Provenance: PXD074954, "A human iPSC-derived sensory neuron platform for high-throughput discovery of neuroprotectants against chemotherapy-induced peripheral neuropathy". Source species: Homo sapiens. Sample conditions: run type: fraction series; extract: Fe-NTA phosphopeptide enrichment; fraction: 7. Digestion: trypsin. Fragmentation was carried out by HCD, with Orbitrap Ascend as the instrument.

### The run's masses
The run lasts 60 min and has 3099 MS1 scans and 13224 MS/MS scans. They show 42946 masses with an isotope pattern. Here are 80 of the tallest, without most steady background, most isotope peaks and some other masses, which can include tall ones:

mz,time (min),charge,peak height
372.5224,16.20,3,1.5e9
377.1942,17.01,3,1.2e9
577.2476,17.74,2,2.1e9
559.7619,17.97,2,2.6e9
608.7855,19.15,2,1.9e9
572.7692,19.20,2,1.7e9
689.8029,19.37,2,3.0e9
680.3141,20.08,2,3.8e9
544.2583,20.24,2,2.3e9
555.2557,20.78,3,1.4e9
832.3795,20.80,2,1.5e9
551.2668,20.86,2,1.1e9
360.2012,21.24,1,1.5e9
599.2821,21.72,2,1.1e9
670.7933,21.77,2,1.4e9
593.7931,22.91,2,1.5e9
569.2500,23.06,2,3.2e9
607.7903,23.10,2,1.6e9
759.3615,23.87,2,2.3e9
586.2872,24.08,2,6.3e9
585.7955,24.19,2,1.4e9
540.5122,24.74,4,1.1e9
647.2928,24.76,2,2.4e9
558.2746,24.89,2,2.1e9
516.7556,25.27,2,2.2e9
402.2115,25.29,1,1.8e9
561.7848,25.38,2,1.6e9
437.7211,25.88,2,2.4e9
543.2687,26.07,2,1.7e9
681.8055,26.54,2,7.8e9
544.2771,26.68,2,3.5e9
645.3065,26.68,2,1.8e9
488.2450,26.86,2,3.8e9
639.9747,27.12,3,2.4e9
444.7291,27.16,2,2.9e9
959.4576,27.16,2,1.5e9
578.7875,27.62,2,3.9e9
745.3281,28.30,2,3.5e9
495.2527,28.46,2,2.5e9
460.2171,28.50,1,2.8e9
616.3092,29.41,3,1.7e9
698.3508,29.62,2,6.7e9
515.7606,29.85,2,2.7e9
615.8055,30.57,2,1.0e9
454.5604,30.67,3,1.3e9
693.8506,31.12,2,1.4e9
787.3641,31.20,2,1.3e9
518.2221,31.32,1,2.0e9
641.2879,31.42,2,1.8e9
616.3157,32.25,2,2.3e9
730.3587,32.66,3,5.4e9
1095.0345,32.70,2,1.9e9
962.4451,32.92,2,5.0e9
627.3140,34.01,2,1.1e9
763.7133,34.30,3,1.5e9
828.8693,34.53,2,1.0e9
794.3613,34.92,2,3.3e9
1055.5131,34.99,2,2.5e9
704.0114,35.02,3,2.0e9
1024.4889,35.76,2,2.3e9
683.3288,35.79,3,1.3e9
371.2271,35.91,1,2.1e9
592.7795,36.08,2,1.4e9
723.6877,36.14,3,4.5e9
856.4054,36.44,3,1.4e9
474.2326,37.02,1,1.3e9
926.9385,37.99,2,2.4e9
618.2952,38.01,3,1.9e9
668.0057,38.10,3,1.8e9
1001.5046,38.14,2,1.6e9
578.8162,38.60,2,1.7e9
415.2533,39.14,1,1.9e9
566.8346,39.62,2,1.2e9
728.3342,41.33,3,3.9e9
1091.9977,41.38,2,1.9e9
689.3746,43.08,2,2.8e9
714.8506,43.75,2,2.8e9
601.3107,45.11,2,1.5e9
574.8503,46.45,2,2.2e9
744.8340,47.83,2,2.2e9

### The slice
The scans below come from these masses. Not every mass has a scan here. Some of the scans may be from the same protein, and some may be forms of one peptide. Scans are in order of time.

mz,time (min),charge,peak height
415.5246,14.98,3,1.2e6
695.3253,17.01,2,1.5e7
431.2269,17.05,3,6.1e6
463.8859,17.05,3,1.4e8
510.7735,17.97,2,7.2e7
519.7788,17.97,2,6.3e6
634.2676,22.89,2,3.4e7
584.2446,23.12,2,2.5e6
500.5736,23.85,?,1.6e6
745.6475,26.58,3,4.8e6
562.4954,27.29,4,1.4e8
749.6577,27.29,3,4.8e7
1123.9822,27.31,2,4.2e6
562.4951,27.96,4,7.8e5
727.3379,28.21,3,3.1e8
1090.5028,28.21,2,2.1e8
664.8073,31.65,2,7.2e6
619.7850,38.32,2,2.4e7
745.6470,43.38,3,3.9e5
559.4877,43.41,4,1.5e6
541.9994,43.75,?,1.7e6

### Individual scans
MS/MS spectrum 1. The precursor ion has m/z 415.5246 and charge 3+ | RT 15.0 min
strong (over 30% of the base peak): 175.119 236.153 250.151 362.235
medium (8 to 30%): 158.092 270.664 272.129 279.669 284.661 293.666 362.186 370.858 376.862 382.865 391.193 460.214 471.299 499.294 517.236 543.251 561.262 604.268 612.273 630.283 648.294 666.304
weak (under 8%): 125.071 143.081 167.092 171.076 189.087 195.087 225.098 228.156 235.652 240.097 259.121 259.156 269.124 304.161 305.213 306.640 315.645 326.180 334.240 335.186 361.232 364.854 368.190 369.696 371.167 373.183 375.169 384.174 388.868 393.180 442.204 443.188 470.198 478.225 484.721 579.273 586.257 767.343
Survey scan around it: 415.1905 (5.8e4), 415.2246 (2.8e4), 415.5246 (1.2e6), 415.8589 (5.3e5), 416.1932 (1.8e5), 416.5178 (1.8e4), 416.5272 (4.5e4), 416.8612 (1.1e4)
First choice: [TMTpro]-GHS[Phospho]TSSER
Certainty: leaning
Lower-ranked matches: [TMTpro]-GHST[Phospho]SSER, doubtful
Localization is not certain.
Protein: Selenocysteine insertion sequence-binding protein 2-like (SECISBP2L, Q93073)
Peak assignments for the first candidate: 158.092 = y1-NH3 | 171.076 = TS-H2O internal | 175.119 = y1 | 189.087 = TS internal | 250.151 = b2^2 | 284.661 = b3-H3PO4^2 | 304.161 = y2 | 305.213 = whole tag | 334.240 = a1 | 335.186 = b4-H3PO4^2 | 362.235 = b1 | 373.183 = y3-H2O | 375.169 = b4-H2O^2 | 382.865 = precursor-H3PO4^3 | 384.174 = b4^2 | 391.193 = y3 | 393.180 = y7-H3PO4^2 | 460.214 = y4-H2O | 471.299 = a2 | 478.225 = y4 | 499.294 = b2 | 561.262 = y5-H2O | 579.273 = y5 | 767.343 = b4

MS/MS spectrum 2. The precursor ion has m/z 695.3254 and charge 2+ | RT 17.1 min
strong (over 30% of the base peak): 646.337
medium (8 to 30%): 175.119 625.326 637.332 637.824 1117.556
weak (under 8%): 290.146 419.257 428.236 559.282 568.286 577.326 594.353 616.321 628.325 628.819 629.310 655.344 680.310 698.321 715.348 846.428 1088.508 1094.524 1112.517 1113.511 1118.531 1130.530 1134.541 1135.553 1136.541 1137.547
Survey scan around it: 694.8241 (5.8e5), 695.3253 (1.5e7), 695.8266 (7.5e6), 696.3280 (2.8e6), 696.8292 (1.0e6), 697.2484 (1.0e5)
First choice: [TMTpro]-NSAS[Phospho]AERDR
Certainty: confident
Lower-ranked matches: none in contention
Protein: RNA-binding protein 15 (RBM15, Q96T37)
Peak assignments: 175.119 = y1 | 290.146 = y2 | 419.257 = b1 | 428.236 = y3-H2O | 559.282 = b8-H3PO4^2 | 577.326 = b3 | 715.348 = y6-H3PO4 | 846.428 = b6-H3PO4 | 1117.556 = b8-H3PO4

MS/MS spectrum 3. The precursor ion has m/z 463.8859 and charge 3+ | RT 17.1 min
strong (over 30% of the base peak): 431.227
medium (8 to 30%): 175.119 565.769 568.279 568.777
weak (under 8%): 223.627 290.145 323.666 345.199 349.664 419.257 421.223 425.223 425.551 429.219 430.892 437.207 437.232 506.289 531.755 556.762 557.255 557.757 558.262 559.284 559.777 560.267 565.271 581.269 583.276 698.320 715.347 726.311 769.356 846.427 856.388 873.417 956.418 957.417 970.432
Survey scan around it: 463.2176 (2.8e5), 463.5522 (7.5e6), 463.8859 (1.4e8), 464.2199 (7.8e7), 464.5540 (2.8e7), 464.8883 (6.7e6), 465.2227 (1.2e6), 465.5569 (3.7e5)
The same neutral mass as scan 2, at another charge and at about the same time. Shared peaks include that scan's b1, y1 and y2.
First choice: [TMTpro]-NSAS[Phospho]AERDR
Certainty: fairly confident
Lower-ranked matches: [TMTpro]-NS[Phospho]ASAERDR, doubtful
Localization is not certain.
Protein: RNA-binding protein 15 (RBM15, Q96T37)
Peak assignments for the first candidate: 175.119 = y1 | 223.627 = y3^2 | 290.145 = y2 | 323.666 = y5^2 | 419.257 = b1 | 429.219 = y3-NH3 | 431.227 = precursor-H3PO4^3 | 437.207 = y8-H3PO4^2 | 506.289 = b2 | 558.262 = y4-NH3 | 559.284 = b8-H3PO4^2 | 715.347 = y6-H3PO4 | 726.311 = b4-H2O | 846.427 = b6-H3PO4 | 873.417 = y8-H3PO4

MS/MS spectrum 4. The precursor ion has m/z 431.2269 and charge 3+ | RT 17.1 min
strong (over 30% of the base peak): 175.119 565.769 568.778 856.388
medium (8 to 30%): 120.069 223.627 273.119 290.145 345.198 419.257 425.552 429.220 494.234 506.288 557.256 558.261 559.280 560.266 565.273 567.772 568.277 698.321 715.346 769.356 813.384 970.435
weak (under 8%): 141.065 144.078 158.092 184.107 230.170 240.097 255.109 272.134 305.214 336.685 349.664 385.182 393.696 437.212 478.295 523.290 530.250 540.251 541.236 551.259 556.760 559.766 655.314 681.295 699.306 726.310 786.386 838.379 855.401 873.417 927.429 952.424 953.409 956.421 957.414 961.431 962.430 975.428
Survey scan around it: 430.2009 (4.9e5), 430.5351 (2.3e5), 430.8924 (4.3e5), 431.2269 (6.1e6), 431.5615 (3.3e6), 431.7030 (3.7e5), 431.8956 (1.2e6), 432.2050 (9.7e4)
Compared with scan 3, this peptide measures about 97.98 Da lighter. The peaks in common include scan 3's b1, b2, y1, y2 and y3^2.
First choice: [TMTpro]-NSAS[Dehydrated]AERDR
Certainty: fairly confident
Lower-ranked matches: none in contention
Protein: RNA-binding protein 15 (RBM15, Q96T37)
Peak assignments: 141.065 = AS[Dehydrated] internal | 158.092 = y1-NH3 | 175.119 = y1 | 223.627 = y3^2 | 272.134 = y2-H2O | 273.119 = y2-NH3 | 290.145 = y2 | 305.214 = whole tag | 349.664 = y6-NH3^2 | 385.182 = y7-NH3^2 | 393.696 = y7^2 | 419.257 = b1 | 425.552 = precursor-NH3^3 | 429.220 = y3-NH3 | 437.212 = y8^2 | 478.295 = a2 | 506.288 = b2 | 558.261 = y4-NH3 | 559.280 = b8^2 | 698.321 = y6-NH3 | 715.346 = y6 | 769.356 = y7-NH3 | 786.386 = y7 | 855.401 = y8-H2O | 856.388 = y8-NH3 | 873.417 = y8

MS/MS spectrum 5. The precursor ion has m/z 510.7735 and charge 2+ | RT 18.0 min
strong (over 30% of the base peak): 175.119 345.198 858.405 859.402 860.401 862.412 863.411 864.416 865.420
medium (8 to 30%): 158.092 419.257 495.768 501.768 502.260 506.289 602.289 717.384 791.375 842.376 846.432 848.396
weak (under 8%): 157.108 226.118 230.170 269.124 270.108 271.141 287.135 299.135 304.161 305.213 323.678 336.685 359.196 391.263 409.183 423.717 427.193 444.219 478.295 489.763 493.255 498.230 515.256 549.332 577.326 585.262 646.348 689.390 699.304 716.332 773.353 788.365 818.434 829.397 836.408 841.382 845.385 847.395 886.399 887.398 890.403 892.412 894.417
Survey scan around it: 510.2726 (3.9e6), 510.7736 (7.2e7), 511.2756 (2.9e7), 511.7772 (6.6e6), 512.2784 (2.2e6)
Compared with scan 4, this peptide measures about 271.13 Da lighter. Recurring here: that scan's b1, b2 and y1. Moved by the same mass: that scan's y6 to 444.219 (y4 here), y7 to 515.256 (y5 here), y8 to 602.289 (y6 here).
First choice: [TMTpro]-NSAS[Dehydrated]AER
Certainty: fairly confident
Lower-ranked matches: none in contention
Protein: RNA-binding protein 15 (RBM15, Q96T37)
Peak assignments: 157.108 = y1-H2O | 158.092 = y1-NH3 | 175.119 = y1 | 270.108 = S[Dehydrated]AE internal | 287.135 = y2-NH3 | 299.135 = SAS[Dehydrated]A internal | 304.161 = y2 | 305.213 = whole tag | 391.263 = a1 | 419.257 = b1 | 427.193 = y4-NH3 | 444.219 = y4 | 478.295 = a2 | 498.230 = y5-NH3 | 501.768 = precursor-H2O^2 | 502.260 = precursor-NH3^2 | 506.289 = b2 | 515.256 = y5 | 549.332 = a3 | 577.326 = b3 | 585.262 = y6-NH3 | 602.289 = y6 | 646.348 = b4 | 689.390 = a5 | 717.384 = b5 | 818.434 = a6 | 829.397 = b6-NH3 | 846.432 = b6

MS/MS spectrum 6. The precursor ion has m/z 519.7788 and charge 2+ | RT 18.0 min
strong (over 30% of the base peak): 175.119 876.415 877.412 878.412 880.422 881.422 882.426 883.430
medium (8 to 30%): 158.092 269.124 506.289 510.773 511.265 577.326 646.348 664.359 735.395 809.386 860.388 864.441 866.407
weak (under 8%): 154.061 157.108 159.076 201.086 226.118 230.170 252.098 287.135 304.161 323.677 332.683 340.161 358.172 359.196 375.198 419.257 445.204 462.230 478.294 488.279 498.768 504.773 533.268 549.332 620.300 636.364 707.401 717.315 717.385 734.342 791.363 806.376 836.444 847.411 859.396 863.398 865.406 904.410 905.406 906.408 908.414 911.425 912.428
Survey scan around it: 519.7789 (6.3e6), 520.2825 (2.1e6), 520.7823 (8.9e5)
Against scan 5, this peptide measures about 18.01 Da heavier. Shared peaks include that scan's b1, b2, b3, y1 and y2. Moved by the same mass: scan 5's b4 to 664.359, b5 to 735.395, b6 to 864.441, y4 to 462.230, y5 to 533.268.
First choice: [TMTpro]-NSASAER
Certainty: confident
Lower-ranked matches: none in contention
Protein: RNA-binding protein 15 (RBM15, Q96T37)
Peak assignments: 157.108 = y1-H2O | 158.092 = y1-NH3 | 175.119 = y1 | 287.135 = y2-NH3 | 304.161 = y2 | 358.172 = y3-NH3 | 375.198 = y3 | 419.257 = b1 | 445.204 = y4-NH3 | 462.230 = y4 | 478.294 = a2 | 488.279 = b2-H2O | 506.289 = b2 | 510.773 = precursor-H2O^2 | 511.265 = precursor-NH3^2 | 533.268 = y5 | 549.332 = a3 | 577.326 = b3 | 620.300 = y6 | 636.364 = a4 | 646.348 = b4-H2O | 664.359 = b4 | 707.401 = a5 | 717.385 = b5-H2O | 735.395 = b5 | 836.444 = a6 | 847.411 = b6-NH3 | 864.441 = b6

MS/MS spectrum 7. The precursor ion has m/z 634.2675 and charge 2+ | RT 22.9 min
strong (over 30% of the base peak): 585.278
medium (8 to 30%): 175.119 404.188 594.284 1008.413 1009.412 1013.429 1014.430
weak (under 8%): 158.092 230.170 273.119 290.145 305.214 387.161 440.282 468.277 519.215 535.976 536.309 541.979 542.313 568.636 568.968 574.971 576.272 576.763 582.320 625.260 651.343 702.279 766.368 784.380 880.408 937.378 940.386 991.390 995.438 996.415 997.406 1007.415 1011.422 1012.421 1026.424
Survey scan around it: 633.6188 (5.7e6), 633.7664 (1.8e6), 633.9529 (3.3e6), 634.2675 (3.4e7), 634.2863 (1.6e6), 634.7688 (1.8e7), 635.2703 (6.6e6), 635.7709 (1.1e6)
First choice: [TMTpro]-YNS[Phospho]DNDR
Certainty: confident
Lower-ranked matches: none in contention
Protein: RNA-binding protein 15 (RBM15, Q96T37)
Peak assignments: 158.092 = y1-NH3 | 175.119 = y1 | 273.119 = y2-NH3 | 290.145 = y2 | 305.214 = whole tag | 387.161 = y3-NH3 | 404.188 = y3 | 440.282 = a1 | 468.277 = b1 | 519.215 = y4 | 582.320 = b2 | 585.278 = precursor-H3PO4^2 | 625.260 = precursor-H2O^2 | 651.343 = b3-H3PO4 | 702.279 = y6-H3PO4 | 766.368 = b4-H3PO4 | 880.408 = b5-H3PO4 | 995.438 = b6-H3PO4

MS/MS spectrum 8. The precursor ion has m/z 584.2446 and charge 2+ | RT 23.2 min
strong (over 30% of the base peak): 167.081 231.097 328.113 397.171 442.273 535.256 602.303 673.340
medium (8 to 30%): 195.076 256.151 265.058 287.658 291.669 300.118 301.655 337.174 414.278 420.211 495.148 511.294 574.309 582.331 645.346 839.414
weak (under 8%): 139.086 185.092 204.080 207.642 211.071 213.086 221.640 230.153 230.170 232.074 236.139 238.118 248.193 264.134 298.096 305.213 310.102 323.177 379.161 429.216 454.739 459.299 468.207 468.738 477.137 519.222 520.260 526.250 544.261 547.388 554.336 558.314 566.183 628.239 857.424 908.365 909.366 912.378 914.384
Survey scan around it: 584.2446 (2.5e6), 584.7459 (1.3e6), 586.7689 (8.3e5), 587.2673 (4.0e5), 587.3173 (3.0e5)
First choice: [TMTpro]-HC[Carbamidomethyl]APS[Phospho]PD
Certainty: confident
Lower-ranked matches: none in contention
Protein: RNA-binding protein 15 (RBM15, Q96T37)
Peak assignments: 204.080 = C[Carbamidomethyl]A-CO internal | 213.086 = y2-H2O | 231.097 = y2 | 232.074 = C[Carbamidomethyl]A internal | 265.058 = PS[Phospho] internal | 300.118 = y3-H3PO4 | 305.213 = whole tag | 397.171 = y4-H3PO4 | 414.278 = a1 | 420.211 = b5-H3PO4^2 | 442.273 = b1 | 468.207 = y5-H3PO4 | 468.738 = b6-H3PO4^2 | 477.137 = y4-H2O | 495.148 = y4 | 535.256 = precursor-H3PO4^2 | 566.183 = y5 | 574.309 = a2 | 602.303 = b2 | 628.239 = y6-H3PO4 | 645.346 = a3 | 673.340 = b3 | 839.414 = b5-H3PO4

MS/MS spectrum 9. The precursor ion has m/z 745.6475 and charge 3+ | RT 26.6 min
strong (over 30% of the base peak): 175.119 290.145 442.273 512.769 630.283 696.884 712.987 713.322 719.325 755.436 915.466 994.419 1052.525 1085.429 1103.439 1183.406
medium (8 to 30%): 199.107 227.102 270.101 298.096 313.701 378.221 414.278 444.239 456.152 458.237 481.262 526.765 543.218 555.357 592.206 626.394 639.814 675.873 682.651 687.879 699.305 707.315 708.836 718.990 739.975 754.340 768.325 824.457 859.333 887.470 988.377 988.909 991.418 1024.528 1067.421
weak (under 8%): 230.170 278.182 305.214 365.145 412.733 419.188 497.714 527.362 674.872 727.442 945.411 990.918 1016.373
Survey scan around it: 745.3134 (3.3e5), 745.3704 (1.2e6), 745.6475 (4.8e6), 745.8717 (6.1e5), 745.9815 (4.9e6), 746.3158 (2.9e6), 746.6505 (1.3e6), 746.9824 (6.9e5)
First choice: [TMTpro]-HIAEC[Carbamidomethyl]HPEC[Carbamidomethyl]S[Phospho]PNEDR
Certainty: confident
Lower-ranked matches: none in contention
Protein: Zinc finger protein 521 (ZNF521, Q96K83)
Peak assignments: 175.119 = y1 | 199.107 = PE-CO internal | 227.102 = PE internal | 270.101 = C[Carbamidomethyl]H-CO internal | 278.182 = b2^2 | 290.145 = y2 | 298.096 = C[Carbamidomethyl]H internal | 305.214 = whole tag | 313.701 = b3^2 | 378.221 = b4^2 | 414.278 = a1 | 419.188 = y3 | 442.273 = b1 | 458.237 = b5^2 | 526.765 = b6^2 | 527.362 = a2 | 543.218 = y9-H3PO4^2 | 555.357 = b2 | 592.206 = y9^2 | 626.394 = b3 | 630.283 = y5 | 639.814 = b8^2 | 699.305 = y6-H3PO4 | 712.987 = precursor-H3PO4^3 | 713.322 = precursor-H3PO4^3 isotope | 727.442 = a4 | 739.975 = precursor-NH3^3 | 754.340 = b10-H3PO4^2 | 755.436 = b4 | 859.333 = y7-H3PO4 | 887.470 = a5 | 915.466 = b5 | 988.377 = y8-H3PO4 | 1024.528 = a6 | 1052.525 = b6 | 1085.429 = y9-H3PO4 | 1183.406 = y9

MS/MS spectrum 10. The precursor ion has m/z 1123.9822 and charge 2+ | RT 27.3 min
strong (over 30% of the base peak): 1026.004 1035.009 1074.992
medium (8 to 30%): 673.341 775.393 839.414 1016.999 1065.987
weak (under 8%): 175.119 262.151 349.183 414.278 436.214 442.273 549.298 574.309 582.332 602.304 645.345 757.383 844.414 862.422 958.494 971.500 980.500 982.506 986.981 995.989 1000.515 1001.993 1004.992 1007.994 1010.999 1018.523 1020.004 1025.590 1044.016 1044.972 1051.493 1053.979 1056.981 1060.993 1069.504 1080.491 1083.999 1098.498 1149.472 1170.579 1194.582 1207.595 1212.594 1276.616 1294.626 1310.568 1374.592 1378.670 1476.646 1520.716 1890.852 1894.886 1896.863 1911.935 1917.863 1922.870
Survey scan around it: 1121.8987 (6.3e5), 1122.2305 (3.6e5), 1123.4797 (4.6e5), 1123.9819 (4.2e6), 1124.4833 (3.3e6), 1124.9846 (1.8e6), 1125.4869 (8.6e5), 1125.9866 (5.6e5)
Relative to scan 8, the neutral mass is about 1079.48 Da heavier. The peaks in common include that scan's b1, b2 and b3. Shifted by that mass: scan 8's y2 to 1310.568 (y11 here).
First choice: [TMTpro]-HC[Carbamidomethyl]APS[Phospho]PDRS[Phospho]PELSSSR
Certainty: confident
Lower-ranked matches: none in contention
Protein: RNA-binding protein 15 (RBM15, Q96T37)
Peak assignments: 175.119 = y1 | 262.151 = y2 | 349.183 = y3 | 414.278 = a1 | 436.214 = y4 | 442.273 = b1 | 549.298 = y5 | 574.309 = a2 | 602.304 = b2 | 645.345 = a3 | 673.341 = b3 | 757.383 = y7-H2O | 775.393 = y7 | 839.414 = b5-H3PO4 | 844.414 = y8-H3PO4 | 1000.515 = y9-H3PO4 | 1051.493 = b7-H3PO4 | 1074.992 = precursor-H3PO4^2 | 1080.491 = y9-H2O | 1098.498 = y9 | 1149.472 = b7 | 1207.595 = b8-H3PO4 | 1212.594 = y11-H3PO4 | 1310.568 = y11 | 1374.592 = b9-H3PO4 | 1476.646 = y13-H3PO4

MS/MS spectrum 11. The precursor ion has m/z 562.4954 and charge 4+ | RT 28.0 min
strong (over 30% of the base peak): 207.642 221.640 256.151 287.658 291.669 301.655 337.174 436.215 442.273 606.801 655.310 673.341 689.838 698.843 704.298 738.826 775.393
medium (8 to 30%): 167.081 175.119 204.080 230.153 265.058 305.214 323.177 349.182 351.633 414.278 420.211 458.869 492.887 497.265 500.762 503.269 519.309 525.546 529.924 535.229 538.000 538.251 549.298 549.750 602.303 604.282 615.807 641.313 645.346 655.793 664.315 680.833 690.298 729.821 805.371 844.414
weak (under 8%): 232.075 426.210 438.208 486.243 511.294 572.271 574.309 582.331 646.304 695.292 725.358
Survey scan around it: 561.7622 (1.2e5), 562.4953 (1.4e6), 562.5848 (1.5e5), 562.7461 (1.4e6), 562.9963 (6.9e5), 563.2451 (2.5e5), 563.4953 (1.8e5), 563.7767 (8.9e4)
Same neutral mass as scan 10, in a different charge state. The peaks in common include scan 10's b1, b2, b3, y1, y3, y4, y5 and y7.
First choice: [TMTpro]-HC[Carbamidomethyl]APS[Phospho]PDRS[Phospho]PELSSSR
Certainty: confident
Lower-ranked matches: none in contention
Protein: RNA-binding protein 15 (RBM15, Q96T37)
Peak assignments: 175.119 = y1 | 204.080 = C[Carbamidomethyl]A-CO internal | 221.640 = b1^2 | 232.075 = C[Carbamidomethyl]A internal | 265.058 = PS[Phospho] internal | 301.655 = b2^2 | 305.214 = whole tag | 337.174 = b3^2 | 349.182 = y3 | 414.278 = a1 | 420.211 = b5-H3PO4^2 | 436.215 = y4 | 442.273 = b1 | 500.762 = y9-H3PO4^2 | 525.546 = y13^3 | 538.000 = precursor-H3PO4^4 | 538.251 = precursor-H3PO4^4 isotope | 549.298 = y5 | 549.750 = y9^2 | 574.309 = a2 | 602.303 = b2 | 606.801 = y11-H3PO4^2 | 645.346 = a3 | 655.793 = y11^2 | 673.341 = b3 | 690.298 = y12-H3PO4^2 | 738.826 = y13-H3PO4^2 | 775.393 = y7 | 844.414 = y8-H3PO4

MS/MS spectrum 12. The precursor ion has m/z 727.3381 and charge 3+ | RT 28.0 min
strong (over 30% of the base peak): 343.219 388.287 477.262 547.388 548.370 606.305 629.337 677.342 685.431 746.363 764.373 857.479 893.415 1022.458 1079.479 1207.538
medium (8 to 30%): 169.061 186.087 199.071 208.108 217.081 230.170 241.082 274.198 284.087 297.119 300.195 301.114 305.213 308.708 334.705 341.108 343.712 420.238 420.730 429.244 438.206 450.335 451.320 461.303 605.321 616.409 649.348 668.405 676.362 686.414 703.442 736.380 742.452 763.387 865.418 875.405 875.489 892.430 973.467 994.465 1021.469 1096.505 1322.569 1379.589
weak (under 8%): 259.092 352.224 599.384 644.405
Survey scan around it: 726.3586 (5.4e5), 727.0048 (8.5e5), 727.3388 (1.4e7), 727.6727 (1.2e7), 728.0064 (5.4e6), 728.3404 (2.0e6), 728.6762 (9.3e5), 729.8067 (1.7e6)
First choice: [TMTpro]-GDEASEEGQNGSS[Phospho]PK[TMTpro]
Certainty: leaning
Lower-ranked matches: [TMTpro]-GDEASEEGQNGS[Phospho]SPK[TMTpro], doubtful
Localization is not certain.
Protein: Alpha-adducin (ADD1, P35611)
Peak assignments for the first candidate: 186.087 = GQ internal | 199.071 = SE-H2O internal | 217.081 = SE internal | 241.082 = EE-H2O internal | 259.092 = EE internal | 305.213 = whole tag | 451.320 = y1 | 477.262 = b2 | 548.370 = y2 | 606.305 = b3 | 649.348 = a4 | 677.342 = b4 | 736.380 = a5 | 746.363 = b5-H2O | 764.373 = b5 | 865.418 = a6 | 875.405 = b6-H2O | 875.489 = y6-H3PO4 | 893.415 = b6 | 973.467 = y6 | 994.465 = a7 | 1022.458 = b7 | 1079.479 = b8 | 1207.538 = b9

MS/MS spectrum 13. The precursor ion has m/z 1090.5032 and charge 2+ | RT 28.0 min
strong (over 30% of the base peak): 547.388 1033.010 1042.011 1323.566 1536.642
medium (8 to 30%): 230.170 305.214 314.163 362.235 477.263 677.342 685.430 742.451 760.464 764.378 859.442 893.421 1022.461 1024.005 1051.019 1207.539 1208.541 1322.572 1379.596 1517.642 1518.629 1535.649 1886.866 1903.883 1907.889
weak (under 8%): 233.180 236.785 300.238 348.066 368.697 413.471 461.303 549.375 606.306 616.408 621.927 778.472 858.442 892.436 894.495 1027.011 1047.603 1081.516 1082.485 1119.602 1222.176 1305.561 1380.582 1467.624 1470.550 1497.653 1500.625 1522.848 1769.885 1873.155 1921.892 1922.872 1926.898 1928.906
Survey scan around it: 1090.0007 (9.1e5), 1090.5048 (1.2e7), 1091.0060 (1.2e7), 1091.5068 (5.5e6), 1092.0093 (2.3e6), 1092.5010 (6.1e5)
First choice: [TMTpro]-GDEASEEGQNGSS[Phospho]PK[TMTpro]
Certainty: leaning
Lower-ranked matches: [TMTpro]-GDEASEEGQNGS[Phospho]SPK[TMTpro], doubtful
Localization is not certain.
Protein: Alpha-adducin (ADD1, P35611)
Peak assignments for the first candidate: 305.214 = whole tag | 362.235 = b1 | 477.263 = b2 | 606.306 = b3 | 677.342 = b4 | 764.378 = b5 | 893.421 = b6 | 1022.461 = b7 | 1207.539 = b9

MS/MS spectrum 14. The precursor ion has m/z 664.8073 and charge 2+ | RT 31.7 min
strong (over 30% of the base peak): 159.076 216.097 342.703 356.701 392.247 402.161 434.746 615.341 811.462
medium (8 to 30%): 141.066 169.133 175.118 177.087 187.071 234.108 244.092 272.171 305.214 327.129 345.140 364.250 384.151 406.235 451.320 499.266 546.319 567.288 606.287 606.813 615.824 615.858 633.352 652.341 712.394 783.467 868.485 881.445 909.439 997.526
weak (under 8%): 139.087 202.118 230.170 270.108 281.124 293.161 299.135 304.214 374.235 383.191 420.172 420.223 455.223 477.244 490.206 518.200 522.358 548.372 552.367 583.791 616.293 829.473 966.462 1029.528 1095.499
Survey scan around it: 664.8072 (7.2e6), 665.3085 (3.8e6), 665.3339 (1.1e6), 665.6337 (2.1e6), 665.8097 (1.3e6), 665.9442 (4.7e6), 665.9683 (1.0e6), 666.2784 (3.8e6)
First choice: [TMTpro]-SPGS[Phospho]PVGEGTG
Certainty: confident
Lower-ranked matches: none in contention
Protein: Alpha-adducin (ADD1, P35611)
Peak assignments: 159.076 = y2-H2O | 177.087 = y2 | 187.071 = GE internal | 216.097 = y3-H2O | 234.108 = y3 | 244.092 = GEG internal | 305.214 = whole tag | 345.140 = y4-H2O | 364.250 = a1 | 383.191 = PVGE internal | 392.247 = b1 | 402.161 = y5-H2O | 420.172 = y5 | 518.200 = PGS[Phospho]PV internal | 546.319 = b3 | 615.341 = b4-H3PO4 | 616.293 = y7 | 712.394 = b5-H3PO4 | 811.462 = b6-H3PO4 | 868.485 = b7-H3PO4 | 881.445 = a6 | 909.439 = b6 | 966.462 = b7 | 997.526 = b8-H3PO4 | 1095.499 = b8

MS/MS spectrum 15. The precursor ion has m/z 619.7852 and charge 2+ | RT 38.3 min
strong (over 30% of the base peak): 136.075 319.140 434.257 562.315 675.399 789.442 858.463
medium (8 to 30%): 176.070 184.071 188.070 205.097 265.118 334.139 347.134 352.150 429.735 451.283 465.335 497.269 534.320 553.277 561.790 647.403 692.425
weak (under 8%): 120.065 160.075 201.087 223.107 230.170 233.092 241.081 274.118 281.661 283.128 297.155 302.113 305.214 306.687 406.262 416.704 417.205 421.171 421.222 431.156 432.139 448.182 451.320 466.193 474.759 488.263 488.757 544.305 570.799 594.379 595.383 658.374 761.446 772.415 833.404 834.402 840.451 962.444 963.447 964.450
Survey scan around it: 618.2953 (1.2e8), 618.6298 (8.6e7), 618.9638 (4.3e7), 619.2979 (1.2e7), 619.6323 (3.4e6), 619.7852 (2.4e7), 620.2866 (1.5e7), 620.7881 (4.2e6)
First choice: [TMTpro]-EQLNS[Phospho]YT
Certainty: confident
Lower-ranked matches: none in contention
Protein: Isoform 4 of Neuronal membrane glycoprotein M6-b (GPM6B, Q13491-4)
Peak assignments: 120.065 = y1 | 136.075 = imm Y | 265.118 = y2-H2O | 283.128 = y2 | 305.214 = whole tag | 352.150 = y3-H3PO4 | 406.262 = a1 | 434.257 = b1 | 466.193 = y4-H3PO4 | 534.320 = a2 | 544.305 = b2-H2O | 562.315 = b2 | 570.799 = precursor-H3PO4^2 | 647.403 = a3 | 658.374 = b3-NH3 | 675.399 = b3 | 761.446 = a4 | 772.415 = b4-NH3 | 789.442 = b4 | 858.463 = b5-H3PO4

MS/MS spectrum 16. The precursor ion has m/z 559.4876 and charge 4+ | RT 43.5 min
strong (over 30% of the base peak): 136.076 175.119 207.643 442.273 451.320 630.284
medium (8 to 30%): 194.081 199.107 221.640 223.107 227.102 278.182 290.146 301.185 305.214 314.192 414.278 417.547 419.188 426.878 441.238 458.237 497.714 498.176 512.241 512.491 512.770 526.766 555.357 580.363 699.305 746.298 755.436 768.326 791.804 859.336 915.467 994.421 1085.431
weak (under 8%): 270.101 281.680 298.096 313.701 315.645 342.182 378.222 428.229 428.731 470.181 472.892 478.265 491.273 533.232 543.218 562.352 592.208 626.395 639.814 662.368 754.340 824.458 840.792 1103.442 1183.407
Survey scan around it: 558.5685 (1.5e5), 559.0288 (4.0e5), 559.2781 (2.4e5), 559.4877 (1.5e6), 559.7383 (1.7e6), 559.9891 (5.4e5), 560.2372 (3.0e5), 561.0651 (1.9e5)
The same neutral mass as scan 9, at another charge, but 17 min later. The peaks in common include scan 9's b6^2, b8^2, y1, y2, y3, y5, y9 and y9^2.
First choice: [TMTpro]-HIAEC[Carbamidomethyl]HPEC[Carbamidomethyl]S[Phospho]PNEDR
Certainty: confident
Lower-ranked matches: none in contention
Protein: Zinc finger protein 521 (ZNF521, Q96K83)
Peak assignments: 175.119 = y1 | 199.107 = PE-CO internal | 221.640 = b1^2 | 227.102 = PE internal | 270.101 = C[Carbamidomethyl]H-CO internal | 278.182 = b2^2 | 290.146 = y2 | 298.096 = C[Carbamidomethyl]H internal | 305.214 = whole tag | 313.701 = b3^2 | 315.645 = y5^2 | 378.222 = b4^2 | 414.278 = a1 | 419.188 = y3 | 426.878 = b8^3 | 442.273 = b1 | 458.237 = b5^2 | 498.176 = AEC[Carbamidomethyl]H internal | 526.766 = b6^2 | 533.232 = y4 | 543.218 = y9-H3PO4^2 | 555.357 = b2 | 592.208 = y9^2 | 626.395 = b3 | 630.284 = y5 | 639.814 = b8^2 | 699.305 = y6-H3PO4 | 754.340 = b10-H3PO4^2 | 755.436 = b4 | 791.804 = y13-H3PO4^2 | 840.792 = y13^2 | 859.336 = y7-H3PO4 | 915.467 = b5 | 1085.431 = y9-H3PO4 | 1183.407 = y9

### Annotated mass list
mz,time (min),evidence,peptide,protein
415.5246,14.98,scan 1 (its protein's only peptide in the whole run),[TMTpro]-GHS[Phospho]TSSER (site uncertain),SECISBP2L (rests on one peptide)
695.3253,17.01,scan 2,[TMTpro]-NSAS[Phospho]AERDR,RBM15
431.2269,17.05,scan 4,[TMTpro]-NSAS[Dehydrated]AERDR,RBM15
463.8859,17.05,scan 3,[TMTpro]-NSAS[Phospho]AERDR (site uncertain),RBM15
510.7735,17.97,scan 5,[TMTpro]-NSAS[Dehydrated]AER,RBM15
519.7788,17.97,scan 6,[TMTpro]-NSASAER,RBM15
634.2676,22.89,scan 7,[TMTpro]-YNS[Phospho]DNDR,RBM15
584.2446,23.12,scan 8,[TMTpro]-HC[Carbamidomethyl]APS[Phospho]PD,RBM15
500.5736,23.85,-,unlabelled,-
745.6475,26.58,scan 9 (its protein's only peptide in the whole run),[TMTpro]-HIAEC[Carbamidomethyl]HPEC[Carbamidomethyl]S[Phospho]PNEDR,ZNF521 (rests on one peptide)
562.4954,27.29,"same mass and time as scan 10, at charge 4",[TMTpro]-HC[Carbamidomethyl]APS[Phospho]PDRS[Phospho]PELSSSR,RBM15
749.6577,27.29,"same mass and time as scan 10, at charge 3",[TMTpro]-HC[Carbamidomethyl]APS[Phospho]PDRS[Phospho]PELSSSR,RBM15
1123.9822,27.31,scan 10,[TMTpro]-HC[Carbamidomethyl]APS[Phospho]PDRS[Phospho]PELSSSR,RBM15
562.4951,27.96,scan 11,[TMTpro]-HC[Carbamidomethyl]APS[Phospho]PDRS[Phospho]PELSSSR,RBM15
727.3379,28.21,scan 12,[TMTpro]-GDEASEEGQNGSS[Phospho]PK[TMTpro] (site uncertain),ADD1
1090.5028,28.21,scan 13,[TMTpro]-GDEASEEGQNGSS[Phospho]PK[TMTpro] (site uncertain),ADD1
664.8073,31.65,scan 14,[TMTpro]-SPGS[Phospho]PVGEGTG,ADD1
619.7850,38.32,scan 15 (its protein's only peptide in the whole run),[TMTpro]-EQLNS[Phospho]YT,GPM6B (rests on one peptide)
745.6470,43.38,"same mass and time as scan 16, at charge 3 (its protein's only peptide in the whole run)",[TMTpro]-HIAEC[Carbamidomethyl]HPEC[Carbamidomethyl]S[Phospho]PNEDR,ZNF521 (rests on one peptide)
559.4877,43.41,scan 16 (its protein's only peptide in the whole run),[TMTpro]-HIAEC[Carbamidomethyl]HPEC[Carbamidomethyl]S[Phospho]PNEDR,ZNF521 (rests on one peptide)
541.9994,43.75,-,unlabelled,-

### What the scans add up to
- Scans 2, 3, 4, 5, 6, 7, 8, 10 and 11: 5 peptides of RNA-binding protein 15 (RBM15, Q96T37). These scans cover residues 666-681, 684-690 and 721-729 of its 977 residues.
- Scans 12, 13 and 14: 2 peptides of Alpha-adducin (ADD1, P35611). These scans cover residues 355-365 and 453-467 of its 737 residues.